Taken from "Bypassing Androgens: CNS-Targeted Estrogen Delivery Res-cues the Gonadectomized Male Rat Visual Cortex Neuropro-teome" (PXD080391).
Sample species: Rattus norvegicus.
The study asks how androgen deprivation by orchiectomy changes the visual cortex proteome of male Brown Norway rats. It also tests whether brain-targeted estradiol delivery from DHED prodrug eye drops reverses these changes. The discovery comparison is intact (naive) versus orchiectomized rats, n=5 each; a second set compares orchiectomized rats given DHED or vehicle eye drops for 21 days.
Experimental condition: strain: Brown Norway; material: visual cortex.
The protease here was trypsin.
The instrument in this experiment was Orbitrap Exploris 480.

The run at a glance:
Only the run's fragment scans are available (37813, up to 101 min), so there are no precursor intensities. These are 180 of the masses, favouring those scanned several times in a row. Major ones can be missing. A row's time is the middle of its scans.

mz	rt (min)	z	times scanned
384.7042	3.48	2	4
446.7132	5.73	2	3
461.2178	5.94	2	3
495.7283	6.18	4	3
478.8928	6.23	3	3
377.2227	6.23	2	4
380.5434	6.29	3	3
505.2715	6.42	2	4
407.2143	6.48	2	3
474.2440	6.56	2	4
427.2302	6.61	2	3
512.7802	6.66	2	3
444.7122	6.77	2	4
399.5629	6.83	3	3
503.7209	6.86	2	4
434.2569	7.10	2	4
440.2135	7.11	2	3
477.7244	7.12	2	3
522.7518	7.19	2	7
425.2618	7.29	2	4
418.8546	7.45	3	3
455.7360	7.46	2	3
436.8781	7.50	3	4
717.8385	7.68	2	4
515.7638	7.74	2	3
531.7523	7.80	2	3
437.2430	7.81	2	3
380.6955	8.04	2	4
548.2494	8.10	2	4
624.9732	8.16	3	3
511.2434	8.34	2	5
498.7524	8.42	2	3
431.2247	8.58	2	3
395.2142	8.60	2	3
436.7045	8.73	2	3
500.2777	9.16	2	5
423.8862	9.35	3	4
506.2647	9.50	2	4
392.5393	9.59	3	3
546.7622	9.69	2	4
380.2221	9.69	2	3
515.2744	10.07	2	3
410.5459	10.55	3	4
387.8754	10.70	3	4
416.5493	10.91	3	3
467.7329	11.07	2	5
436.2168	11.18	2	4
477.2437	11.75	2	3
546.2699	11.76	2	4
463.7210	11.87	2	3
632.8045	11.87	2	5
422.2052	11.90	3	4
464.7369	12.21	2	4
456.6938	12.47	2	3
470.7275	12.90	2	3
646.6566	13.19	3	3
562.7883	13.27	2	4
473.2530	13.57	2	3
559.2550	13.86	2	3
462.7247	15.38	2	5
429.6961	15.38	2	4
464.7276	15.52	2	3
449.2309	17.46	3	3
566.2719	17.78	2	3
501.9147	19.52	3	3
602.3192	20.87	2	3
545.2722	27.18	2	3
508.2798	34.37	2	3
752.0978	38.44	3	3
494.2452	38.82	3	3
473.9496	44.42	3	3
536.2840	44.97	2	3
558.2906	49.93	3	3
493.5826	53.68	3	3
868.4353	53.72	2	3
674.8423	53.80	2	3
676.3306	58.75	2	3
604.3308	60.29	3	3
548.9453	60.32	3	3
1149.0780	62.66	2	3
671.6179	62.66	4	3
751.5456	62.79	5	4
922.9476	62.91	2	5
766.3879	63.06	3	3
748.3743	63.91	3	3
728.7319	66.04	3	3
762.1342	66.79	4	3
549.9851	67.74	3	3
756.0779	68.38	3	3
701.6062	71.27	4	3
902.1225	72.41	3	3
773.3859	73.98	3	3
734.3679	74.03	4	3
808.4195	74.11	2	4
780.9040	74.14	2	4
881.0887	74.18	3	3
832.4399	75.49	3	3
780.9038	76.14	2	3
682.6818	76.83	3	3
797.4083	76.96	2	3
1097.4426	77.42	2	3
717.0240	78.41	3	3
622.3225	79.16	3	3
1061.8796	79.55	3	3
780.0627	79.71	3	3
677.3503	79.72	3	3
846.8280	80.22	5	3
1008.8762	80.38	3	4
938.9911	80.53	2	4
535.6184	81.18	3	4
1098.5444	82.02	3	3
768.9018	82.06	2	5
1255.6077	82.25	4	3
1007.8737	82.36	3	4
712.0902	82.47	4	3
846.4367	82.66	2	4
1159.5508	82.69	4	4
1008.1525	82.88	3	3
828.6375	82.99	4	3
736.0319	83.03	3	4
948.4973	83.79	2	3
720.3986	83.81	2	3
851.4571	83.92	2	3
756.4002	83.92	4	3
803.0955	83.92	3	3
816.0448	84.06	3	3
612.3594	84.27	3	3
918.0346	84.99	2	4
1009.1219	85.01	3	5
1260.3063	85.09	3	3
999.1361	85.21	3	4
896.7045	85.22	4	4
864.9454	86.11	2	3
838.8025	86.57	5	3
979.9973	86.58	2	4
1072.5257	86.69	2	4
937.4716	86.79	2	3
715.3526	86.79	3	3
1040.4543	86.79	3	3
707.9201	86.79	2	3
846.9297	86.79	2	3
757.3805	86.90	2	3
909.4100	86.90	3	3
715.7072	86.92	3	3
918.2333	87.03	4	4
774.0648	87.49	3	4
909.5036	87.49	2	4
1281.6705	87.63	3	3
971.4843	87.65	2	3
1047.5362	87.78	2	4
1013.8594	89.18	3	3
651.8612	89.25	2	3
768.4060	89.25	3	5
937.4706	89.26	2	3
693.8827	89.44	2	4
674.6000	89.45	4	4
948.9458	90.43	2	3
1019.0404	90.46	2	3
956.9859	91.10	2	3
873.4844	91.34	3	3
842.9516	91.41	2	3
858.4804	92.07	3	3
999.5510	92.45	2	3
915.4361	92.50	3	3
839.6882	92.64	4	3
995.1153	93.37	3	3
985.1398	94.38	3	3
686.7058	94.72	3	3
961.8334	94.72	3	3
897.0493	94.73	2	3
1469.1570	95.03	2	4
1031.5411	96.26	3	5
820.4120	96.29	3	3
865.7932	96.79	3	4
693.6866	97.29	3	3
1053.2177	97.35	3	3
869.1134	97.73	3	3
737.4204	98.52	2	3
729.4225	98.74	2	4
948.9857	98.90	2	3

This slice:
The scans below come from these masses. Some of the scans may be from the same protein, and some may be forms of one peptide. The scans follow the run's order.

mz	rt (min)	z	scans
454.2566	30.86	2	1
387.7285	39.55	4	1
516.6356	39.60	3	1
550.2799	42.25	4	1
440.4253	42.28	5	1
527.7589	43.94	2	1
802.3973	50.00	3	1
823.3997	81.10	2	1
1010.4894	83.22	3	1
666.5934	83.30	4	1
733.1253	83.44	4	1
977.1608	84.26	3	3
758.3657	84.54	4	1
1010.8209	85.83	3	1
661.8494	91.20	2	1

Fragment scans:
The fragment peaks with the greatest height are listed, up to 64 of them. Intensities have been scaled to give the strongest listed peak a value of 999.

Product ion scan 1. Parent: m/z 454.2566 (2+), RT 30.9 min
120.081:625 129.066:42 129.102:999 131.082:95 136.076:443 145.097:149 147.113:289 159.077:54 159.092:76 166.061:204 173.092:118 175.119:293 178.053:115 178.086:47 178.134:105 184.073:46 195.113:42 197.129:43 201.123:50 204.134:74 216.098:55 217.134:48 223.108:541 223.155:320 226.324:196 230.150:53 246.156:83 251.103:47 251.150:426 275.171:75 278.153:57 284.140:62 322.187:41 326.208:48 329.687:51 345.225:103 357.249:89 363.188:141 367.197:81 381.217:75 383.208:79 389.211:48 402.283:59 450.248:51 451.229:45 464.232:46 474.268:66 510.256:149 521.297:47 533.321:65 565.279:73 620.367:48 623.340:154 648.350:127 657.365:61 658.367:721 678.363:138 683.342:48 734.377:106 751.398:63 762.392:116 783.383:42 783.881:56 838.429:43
Peak assignments: 129.102 is y1-H2O | 147.113 is y1 | 678.363 is y5 | 159.092 is imm W | 565.279 is y4 | 278.153 is y2 | 230.150 is b2 | 326.208 is b3-NH3 | 464.232 is y3
Top hit: TKITWMK (high, 90%)
Protein: Gamma-adducin (Add3, Q62847)

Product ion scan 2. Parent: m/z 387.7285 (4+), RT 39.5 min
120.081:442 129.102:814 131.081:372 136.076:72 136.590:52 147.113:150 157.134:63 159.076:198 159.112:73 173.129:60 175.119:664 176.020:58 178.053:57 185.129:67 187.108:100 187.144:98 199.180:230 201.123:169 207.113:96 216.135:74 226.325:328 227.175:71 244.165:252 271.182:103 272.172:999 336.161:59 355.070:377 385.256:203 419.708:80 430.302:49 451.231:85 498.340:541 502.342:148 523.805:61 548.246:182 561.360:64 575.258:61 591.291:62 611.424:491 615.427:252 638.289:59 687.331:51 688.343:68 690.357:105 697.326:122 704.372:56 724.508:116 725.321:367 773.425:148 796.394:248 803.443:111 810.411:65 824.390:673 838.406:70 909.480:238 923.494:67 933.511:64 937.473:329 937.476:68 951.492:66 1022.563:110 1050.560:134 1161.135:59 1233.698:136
Peak assignments: 272.172 is y2 | 824.390 is b7 | 175.119 is y1 | 498.340 is y4 | 611.424 is y5 | 937.473 is b8 | 796.394 is a7 | 909.480 is a8 | 385.256 is y3 | 1233.698 is y10 | 1050.560 is b9 | 724.508 is y6 | 1022.563 is a9 | 187.108 is b2 | 159.112 is a2 | 136.590 is y2^2 | 687.331 is b6
Top hit: VSKEQDHIIIIPR (very high, 99%)
Protein: Gamma-adducin (Add3, Q62847)

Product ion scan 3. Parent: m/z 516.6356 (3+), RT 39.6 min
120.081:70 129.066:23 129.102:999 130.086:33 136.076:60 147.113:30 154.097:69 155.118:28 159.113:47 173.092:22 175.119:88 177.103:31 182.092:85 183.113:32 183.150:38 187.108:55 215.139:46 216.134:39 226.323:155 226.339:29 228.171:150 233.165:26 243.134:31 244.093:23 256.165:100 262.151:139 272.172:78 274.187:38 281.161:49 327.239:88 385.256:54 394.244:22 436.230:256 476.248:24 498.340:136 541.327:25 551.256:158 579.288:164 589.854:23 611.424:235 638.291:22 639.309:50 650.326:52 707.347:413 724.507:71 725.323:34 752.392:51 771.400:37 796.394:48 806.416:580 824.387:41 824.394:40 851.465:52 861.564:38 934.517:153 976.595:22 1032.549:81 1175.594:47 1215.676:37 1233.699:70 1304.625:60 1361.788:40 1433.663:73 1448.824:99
The same neutral mass as scan 2, at another charge and at about the same time. Recurring here: that scan's b7, y1, y2, y3, y4, y5, y6 and y10.
Peak assignments: 611.424 is y5 | 498.340 is y4 | 1448.824 is y12 | 175.119 is y1 | 1032.549 is b9-H2O | 272.172 is y2 | 724.507 is y6 | 1233.699 is y10 | 187.108 is b2 | 385.256 is y3 | 796.394 is a7 | 159.113 is a2 | 824.387 is b7 | 1361.788 is y11 | 861.564 is y7 | 1215.676 is y10-H2O | 976.595 is y8
Top hit: VSKEQDHIIIIPR (very high, 99%)
Protein: Gamma-adducin (Add3, Q62847)

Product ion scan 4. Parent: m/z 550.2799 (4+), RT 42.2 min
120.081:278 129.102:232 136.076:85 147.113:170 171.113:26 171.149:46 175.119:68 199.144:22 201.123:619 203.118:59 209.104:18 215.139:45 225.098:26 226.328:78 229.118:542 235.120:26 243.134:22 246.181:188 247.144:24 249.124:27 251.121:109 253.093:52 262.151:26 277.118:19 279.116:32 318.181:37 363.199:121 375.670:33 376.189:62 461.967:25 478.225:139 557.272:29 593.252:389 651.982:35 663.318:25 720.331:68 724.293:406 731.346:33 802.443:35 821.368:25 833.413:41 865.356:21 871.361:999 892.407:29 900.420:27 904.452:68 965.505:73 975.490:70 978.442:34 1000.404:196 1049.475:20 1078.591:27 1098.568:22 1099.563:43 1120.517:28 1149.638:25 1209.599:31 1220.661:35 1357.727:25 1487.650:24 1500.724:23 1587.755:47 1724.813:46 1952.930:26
Peak assignments: 201.123 is a2 | 229.118 is b2 | 120.081 is imm F | 129.102 is y1-H2O | 246.181 is y2 | 147.113 is y1 | 136.076 is imm Y | 965.505 is y8 | 802.443 is y7 | 1220.661 is y11 | 978.442 is b9 | 1120.517 is b11 | 1078.591 is y9 | 1952.930 is b18 | 1357.727 is y12 | 1049.475 is b10
Top hit: IDHSGFSPHAAIYSTRPDVK (high, 90%)
Protein: Gamma-adducin (Add3, Q62847)
Likely co-fragmented peptide: VEFMDDTSR (2+, m/z 550.24): 175.119 is y1 | 262.151 is y2 | 363.199 is y3 | 376.189 is b3 | 478.225 is y4 | 593.252 is y5 | 724.293 is y6 | 871.361 is y7 | 1000.404 is y8

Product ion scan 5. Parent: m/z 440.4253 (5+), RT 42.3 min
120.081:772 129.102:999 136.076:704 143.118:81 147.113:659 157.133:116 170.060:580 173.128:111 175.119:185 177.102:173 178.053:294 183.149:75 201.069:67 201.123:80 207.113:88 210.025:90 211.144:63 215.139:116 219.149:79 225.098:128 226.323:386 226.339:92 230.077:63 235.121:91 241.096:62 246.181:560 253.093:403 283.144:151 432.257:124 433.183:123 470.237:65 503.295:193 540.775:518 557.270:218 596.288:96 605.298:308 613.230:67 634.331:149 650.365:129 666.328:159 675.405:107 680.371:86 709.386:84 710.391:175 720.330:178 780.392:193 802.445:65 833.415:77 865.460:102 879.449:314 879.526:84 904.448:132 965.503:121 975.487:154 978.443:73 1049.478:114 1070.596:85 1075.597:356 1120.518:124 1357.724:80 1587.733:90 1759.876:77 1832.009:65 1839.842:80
The same neutral mass as scan 4, in a different charge state and at about the same time. Recurring here: that scan's b9, b10, b11, y1, y2, y7, y8 and y12.
Peak assignments: 129.102 is y1-H2O | 120.081 is imm F | 136.076 is imm Y | 147.113 is y1 | 246.181 is y2 | 1120.518 is b11 | 965.503 is y8 | 1049.478 is b10 | 201.123 is a2 | 1357.724 is y12 | 978.443 is b9 | 802.445 is y7 | 470.237 is internal-TRPD
Top hit: IDHSGFSPHAAIYSTRPDVK (high, 90%)
Protein: Gamma-adducin (Add3, Q62847)

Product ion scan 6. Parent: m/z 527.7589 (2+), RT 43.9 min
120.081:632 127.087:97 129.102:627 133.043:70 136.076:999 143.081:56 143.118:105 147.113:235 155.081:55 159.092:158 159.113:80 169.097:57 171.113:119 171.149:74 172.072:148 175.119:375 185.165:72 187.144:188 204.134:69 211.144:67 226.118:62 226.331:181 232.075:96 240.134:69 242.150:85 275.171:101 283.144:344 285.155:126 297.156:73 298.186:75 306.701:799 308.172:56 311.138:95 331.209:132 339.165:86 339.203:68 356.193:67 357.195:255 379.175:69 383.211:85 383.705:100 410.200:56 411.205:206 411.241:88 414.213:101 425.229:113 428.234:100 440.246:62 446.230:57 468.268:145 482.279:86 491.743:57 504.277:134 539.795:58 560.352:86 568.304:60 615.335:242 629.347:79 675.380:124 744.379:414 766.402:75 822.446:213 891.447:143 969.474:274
Peak assignments: 136.076 is imm Y | 120.081 is imm F | 744.379 is y6 | 175.119 is y1 | 283.144 is a2 | 615.335 is y5 | 468.268 is y4 | 891.447 is y7 | 331.209 is y3 | 311.138 is b2 | 446.230 is y7^2 | 308.172 is y5^2
Top hit: YFEFHGVR (very high, 99%)
Protein: Sulfotransferase 4A1 (Sult4a1, P63047)

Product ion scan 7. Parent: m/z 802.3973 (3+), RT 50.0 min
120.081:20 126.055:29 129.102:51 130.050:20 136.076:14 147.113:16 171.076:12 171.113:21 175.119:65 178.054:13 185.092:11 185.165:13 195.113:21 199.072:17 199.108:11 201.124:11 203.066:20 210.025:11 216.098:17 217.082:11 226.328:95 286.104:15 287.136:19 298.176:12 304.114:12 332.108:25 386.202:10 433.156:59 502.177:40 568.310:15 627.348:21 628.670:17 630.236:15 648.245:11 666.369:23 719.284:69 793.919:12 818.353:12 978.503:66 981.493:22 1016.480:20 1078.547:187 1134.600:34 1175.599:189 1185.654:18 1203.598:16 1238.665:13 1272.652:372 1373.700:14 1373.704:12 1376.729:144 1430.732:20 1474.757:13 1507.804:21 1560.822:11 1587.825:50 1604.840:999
Peak assignments: 1272.652 is y11 | 1175.599 is y10 | 1078.547 is y9 | 719.284 is b7 | 978.503 is y18-NH3^2 | 175.119 is y1 | 433.156 is b4 | 1587.825 is y14 | 502.177 is b5-H2O | 332.108 is b3 | 666.369 is y5 | 981.493 is y8 | 195.113 is internal-PP | 171.113 is internal-AV | 130.050 is b1 | 203.066 is internal-SD | 287.136 is y2-NH3 | 199.072 is b2-H2O | 216.098 is internal-SQ | 630.236 is b6-H2O | 1373.700 is y12 | 1474.757 is y13 | 818.353 is b8 | 304.114 is a3 | 185.092 is internal-PS | 217.082 is b2 | 648.245 is b6 | 199.108 is internal-TP | 386.202 is internal-SQAV
Top hit: (ac)-SSDTSQAVITTPPPPSMPHKER (very high, 99%)
Protein: Gamma-adducin (Add3, Q62847)

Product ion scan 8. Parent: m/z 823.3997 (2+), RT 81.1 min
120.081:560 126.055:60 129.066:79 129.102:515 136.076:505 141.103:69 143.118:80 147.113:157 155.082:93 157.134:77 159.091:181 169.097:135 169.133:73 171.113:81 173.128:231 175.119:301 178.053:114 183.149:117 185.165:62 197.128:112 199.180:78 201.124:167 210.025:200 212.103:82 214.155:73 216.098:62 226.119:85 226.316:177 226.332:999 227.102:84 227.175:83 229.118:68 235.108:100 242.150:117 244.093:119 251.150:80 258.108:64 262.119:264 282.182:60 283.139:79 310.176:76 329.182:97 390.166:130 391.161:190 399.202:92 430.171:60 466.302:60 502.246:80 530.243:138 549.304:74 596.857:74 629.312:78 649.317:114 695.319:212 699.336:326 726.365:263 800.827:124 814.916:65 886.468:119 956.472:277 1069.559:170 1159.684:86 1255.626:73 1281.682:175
Peak assignments: 120.081 is imm F | 129.102 is y1-H2O | 136.076 is imm Y | 699.336 is y5 | 956.472 is y8 | 262.119 is b2 | 391.161 is b3 | 159.091 is imm W | 1069.559 is y9 | 147.113 is y1 | 390.166 is internal-PYE | 310.176 is y2 | 1255.626 is y10 | 430.171 is internal-NEW
Top hit: FNEWLGSLPYEYK (very high, 99%)
Protein: Metallophosphoesterase domain containing 1 (Mpped1, A0ABK0L833)

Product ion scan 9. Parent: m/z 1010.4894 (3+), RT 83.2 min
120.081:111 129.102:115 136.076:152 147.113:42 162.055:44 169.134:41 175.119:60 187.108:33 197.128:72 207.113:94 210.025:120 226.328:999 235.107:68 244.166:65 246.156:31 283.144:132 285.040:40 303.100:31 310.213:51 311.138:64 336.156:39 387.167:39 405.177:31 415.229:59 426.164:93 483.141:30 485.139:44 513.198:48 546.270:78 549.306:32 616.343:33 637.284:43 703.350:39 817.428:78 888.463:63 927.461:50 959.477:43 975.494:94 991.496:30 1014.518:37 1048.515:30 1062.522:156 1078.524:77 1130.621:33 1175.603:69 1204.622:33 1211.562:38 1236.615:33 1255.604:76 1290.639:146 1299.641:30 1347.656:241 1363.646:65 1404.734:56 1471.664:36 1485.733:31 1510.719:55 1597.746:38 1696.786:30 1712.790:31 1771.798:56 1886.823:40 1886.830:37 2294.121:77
Peak assignments: 1347.656 is y24^2 | 120.081 is imm F | 207.113 is a2 | 2294.121 is y20 | 235.107 is b2 | 175.119 is y1 | 1771.798 is y15 | 310.213 is internal-PVI | 959.477 is y8 | 637.284 is b6 | 336.156 is b3 | 1211.562 is y10 | 1471.664 is y12 | 616.343 is y5 | 405.177 is b4-H2O
Top hit: SFTSVDVPVIVNGKDEMHDVEDELAQR (high, 90%)
Protein: Gamma-adducin (Add3, Q62847)

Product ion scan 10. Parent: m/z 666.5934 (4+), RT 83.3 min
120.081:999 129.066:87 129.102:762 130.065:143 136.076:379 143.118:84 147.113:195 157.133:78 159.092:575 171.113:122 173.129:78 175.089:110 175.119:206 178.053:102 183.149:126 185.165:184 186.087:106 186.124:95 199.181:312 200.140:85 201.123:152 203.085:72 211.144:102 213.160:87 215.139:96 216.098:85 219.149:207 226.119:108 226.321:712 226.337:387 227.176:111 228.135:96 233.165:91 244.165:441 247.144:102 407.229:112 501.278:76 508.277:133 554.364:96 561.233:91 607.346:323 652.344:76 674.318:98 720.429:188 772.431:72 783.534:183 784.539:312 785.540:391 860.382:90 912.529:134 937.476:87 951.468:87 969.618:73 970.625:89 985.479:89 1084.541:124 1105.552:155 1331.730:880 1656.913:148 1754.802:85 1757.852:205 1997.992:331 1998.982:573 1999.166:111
Peak assignments: 120.081 is imm F | 129.102 is y1-H2O | 159.092 is imm W | 244.165 is y2 | 136.076 is imm Y | 607.346 is y5 | 1757.852 is b16 | 147.113 is y1 | 720.429 is y6 | 1656.913 is y14 | 508.277 is y4 | 407.229 is y3 | 674.318 is b6 | 186.124 is b2 | 561.233 is b5 | 860.382 is b8 | 652.344 is internal-PVRPSD
Top hit: GKMEDIADFPVRPSDVWIVTYPK (very high, 99%)
Protein: Sulfotransferase 4A1 (Sult4a1, P63047)

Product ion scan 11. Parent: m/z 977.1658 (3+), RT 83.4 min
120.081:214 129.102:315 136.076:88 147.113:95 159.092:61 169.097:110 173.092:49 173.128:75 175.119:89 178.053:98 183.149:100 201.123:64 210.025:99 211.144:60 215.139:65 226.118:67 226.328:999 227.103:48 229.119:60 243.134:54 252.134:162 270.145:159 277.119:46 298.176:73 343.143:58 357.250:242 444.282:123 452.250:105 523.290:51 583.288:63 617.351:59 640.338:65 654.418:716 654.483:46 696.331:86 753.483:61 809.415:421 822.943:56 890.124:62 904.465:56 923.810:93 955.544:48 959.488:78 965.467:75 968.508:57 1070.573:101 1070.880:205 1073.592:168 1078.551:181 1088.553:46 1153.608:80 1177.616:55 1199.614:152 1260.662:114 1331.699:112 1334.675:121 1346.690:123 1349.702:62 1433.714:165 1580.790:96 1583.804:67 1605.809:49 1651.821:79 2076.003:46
Peak assignments: 654.418 is y6 | 809.415 is b7 | 129.102 is y1-H2O | 357.250 is y3 | 120.081 is imm F | 1078.551 is b10 | 1433.714 is y13 | 252.134 is internal-PAT-H2O | 270.145 is internal-PAT | 1199.614 is y11 | 1346.690 is y12 | 444.282 is y4 | 1260.662 is b12-H2O | 1331.699 is b13-H2O | 169.097 is internal-PA | 1070.573 is y10 | 183.149 is internal-IP-CO | 1580.790 is y14 | 147.113 is y1 | 696.331 is b6 | 1651.821 is y15 | 959.488 is b9-H2O | 173.128 is internal-TV-CO | 298.176 is internal-PLS | 1583.804 is b15 | 215.139 is internal-EI-CO | 201.123 is internal-TV | 1349.702 is b13 | 753.483 is y7 | 211.144 is internal-IP | 229.119 is internal-VE | 1177.616 is b11 | 243.134 is internal-EI | 173.092 is internal-AT | 955.544 is y9 | 277.119 is internal-FE
Top hit: HKSDVEIPATVTAFSFEDDSVPLSPLK (very high, 99%)
Protein: Gamma-adducin (Add3, Q62847)

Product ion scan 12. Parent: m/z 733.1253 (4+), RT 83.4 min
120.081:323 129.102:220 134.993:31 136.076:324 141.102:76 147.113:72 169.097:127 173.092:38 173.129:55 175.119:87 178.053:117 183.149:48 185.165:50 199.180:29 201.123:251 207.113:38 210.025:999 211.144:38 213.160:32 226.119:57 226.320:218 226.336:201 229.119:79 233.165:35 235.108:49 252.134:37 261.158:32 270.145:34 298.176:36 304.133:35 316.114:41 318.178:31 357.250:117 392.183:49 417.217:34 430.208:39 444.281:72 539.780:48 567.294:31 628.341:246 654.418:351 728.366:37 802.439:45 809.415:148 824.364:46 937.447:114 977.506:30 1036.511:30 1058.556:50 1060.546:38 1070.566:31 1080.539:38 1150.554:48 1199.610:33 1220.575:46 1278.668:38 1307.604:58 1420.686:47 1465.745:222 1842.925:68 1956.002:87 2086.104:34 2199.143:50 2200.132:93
The same neutral mass as scan 11, in a different charge state and at about the same time. Recurring here: that scan's b7, y1, y3, y4, y6, y10 and y11.
Peak assignments: 654.418 is y6 | 120.081 is imm F | 129.102 is y1-H2O | 809.415 is b7 | 357.250 is y3 | 444.281 is y4 | 147.113 is y1 | 539.780 is b10^2 | 1278.668 is b12 | 1060.546 is b10-H2O | 252.134 is internal-PAT-H2O | 298.176 is internal-PLS | 270.145 is internal-PAT | 1199.610 is y11 | 1070.566 is y10 | 977.506 is b9
Top hit: HKSDVEIPATVTAFSFEDDSVPLSPLK (high, 90%)
Protein: Gamma-adducin (Add3, Q62847)

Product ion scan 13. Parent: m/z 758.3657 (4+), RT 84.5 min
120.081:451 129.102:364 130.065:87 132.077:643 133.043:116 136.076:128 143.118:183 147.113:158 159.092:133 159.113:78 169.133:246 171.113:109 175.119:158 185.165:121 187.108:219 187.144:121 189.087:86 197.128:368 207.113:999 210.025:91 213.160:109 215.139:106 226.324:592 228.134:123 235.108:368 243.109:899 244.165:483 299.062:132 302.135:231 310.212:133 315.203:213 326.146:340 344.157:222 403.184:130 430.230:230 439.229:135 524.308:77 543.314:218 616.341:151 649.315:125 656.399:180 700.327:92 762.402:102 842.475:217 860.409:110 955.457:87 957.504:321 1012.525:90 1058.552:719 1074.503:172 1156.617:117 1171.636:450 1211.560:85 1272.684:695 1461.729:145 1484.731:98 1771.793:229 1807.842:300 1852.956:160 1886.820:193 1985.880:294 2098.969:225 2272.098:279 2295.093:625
Compared with scan 9, this peptide measures about 0.99 Da heavier. Recurring here: scan 9's b2, y1, y5, y10 and y15. Shifted by that mass: that scan's y20 to 2295.093.
Peak assignments: 207.113 is a2 | 2295.093 is y20 | 120.081 is imm F | 235.108 is b2 | 1985.880 is y17 | 302.135 is internal-SVD | 1771.793 is y15 | 2098.969 is y18 | 1886.820 is y16 | 1074.503 is y9 | 175.119 is y1 | 616.341 is y5 | 310.212 is internal-PVI | 403.184 is internal-TSVD | 860.409 is y7 | 700.327 is y18^3 | 1211.560 is y10 | 524.308 is internal-PVIVN(deam)
Top hit: SFTSVDVPVIVN(deam)GKDEMHDVEDELAQR (high, 85%)
Protein: Gamma-adducin (Add3, Q62847)

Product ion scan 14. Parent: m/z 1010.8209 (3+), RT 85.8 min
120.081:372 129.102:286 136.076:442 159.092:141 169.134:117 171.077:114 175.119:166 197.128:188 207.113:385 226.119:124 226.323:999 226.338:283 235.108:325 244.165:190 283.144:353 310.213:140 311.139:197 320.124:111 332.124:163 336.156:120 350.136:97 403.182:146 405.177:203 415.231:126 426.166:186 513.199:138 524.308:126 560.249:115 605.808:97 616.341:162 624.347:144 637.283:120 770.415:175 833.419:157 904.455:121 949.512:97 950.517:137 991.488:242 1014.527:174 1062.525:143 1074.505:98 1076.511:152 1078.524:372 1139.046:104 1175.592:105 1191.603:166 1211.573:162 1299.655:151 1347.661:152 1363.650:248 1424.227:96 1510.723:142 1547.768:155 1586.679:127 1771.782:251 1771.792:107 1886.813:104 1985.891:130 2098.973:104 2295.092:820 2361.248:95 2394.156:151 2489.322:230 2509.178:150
Same neutral mass as scan 13, at another charge. Recurring here: scan 13's y5, y9, y10, y15, y16, y17, y18 and y20.
Peak assignments: 2295.092 is y20 | 207.113 is a2 | 120.081 is imm F | 235.108 is b2 | 405.177 is b4-H2O | 175.119 is y1 | 1211.573 is y10 | 616.341 is y5 | 1299.655 is b13-NH3 | 2394.156 is y21 | 2509.178 is y22 | 403.182 is internal-TSVD | 310.213 is internal-PVI | 1985.891 is y17 | 1586.679 is y13 | 524.308 is internal-PVIVN(deam) | 637.283 is b6 | 336.156 is b3 | 1771.792 is y15 | 1139.046 is y20-H2O^2 | 2098.973 is y18 | 1886.813 is y16 | 1074.505 is y9
Top hit: SFTSVDVPVIVN(deam)GKDEMHDVEDELAQR (very high, 98%)
Protein: Gamma-adducin (Add3, Q62847)

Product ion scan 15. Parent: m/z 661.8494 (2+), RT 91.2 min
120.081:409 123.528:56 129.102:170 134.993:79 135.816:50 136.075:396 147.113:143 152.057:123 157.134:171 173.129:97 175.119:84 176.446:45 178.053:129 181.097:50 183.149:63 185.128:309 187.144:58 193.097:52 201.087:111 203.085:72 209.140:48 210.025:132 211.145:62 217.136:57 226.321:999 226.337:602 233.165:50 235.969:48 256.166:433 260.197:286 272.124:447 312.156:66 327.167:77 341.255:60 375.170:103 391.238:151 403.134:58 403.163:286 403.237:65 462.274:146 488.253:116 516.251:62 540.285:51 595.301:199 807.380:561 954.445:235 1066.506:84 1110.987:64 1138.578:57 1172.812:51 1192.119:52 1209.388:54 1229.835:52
Peak assignments: 807.380 is y6 | 256.166 is b3 | 120.081 is imm F | 185.128 is b2 | 954.445 is y7 | 595.301 is y4 | 157.134 is a2 | 175.119 is y1 | 403.237 is internal-AALF | 1138.578 is y9
Top hit: LAALFPDLFC(cam)R (very high, 99%)
Protein: Multiple inositol polyphosphate phosphatase 1 (Minpp1, O35217)

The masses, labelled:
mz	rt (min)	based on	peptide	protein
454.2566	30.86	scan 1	TKITWMK	Add3
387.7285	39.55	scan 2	VSKEQDHIIIIPR	Add3
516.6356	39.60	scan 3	VSKEQDHIIIIPR	Add3
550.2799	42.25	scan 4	IDHSGFSPHAAIYSTRPDVK	Add3
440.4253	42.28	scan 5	IDHSGFSPHAAIYSTRPDVK	Add3
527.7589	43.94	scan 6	YFEFHGVR	Sult4a1
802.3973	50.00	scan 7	(ac)-SSDTSQAVITTPPPPSMPHKER	Add3
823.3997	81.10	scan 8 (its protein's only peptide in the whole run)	FNEWLGSLPYEYK	Mpped1 (rests on one peptide)
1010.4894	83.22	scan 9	SFTSVDVPVIVNGKDEMHDVEDELAQR	Add3
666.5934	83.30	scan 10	GKMEDIADFPVRPSDVWIVTYPK	Sult4a1
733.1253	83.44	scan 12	HKSDVEIPATVTAFSFEDDSVPLSPLK	Add3
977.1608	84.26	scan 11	HKSDVEIPATVTAFSFEDDSVPLSPLK	Add3
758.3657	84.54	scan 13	SFTSVDVPVIVN(deam)GKDEMHDVEDELAQR	Add3
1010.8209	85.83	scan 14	SFTSVDVPVIVN(deam)GKDEMHDVEDELAQR	Add3
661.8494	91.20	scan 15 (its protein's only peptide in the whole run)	LAALFPDLFC(cam)R	Minpp1 (rests on one peptide)

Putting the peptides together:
- Scans 1, 2, 3, 4, 5, 7, 9, 11, 12, 13 and 14: 6 peptides of Gamma-adducin (Add3, Q62847). These scans cover residues 2-23, 165-177, 208-227, 400-426, 464-470 and 618-644 of its 705 residues.
- Scans 6 and 10: 2 peptides of Sulfotransferase 4A1 (Sult4a1, P63047). These scans cover residues 19-26 and 33-55 of its 284 residues.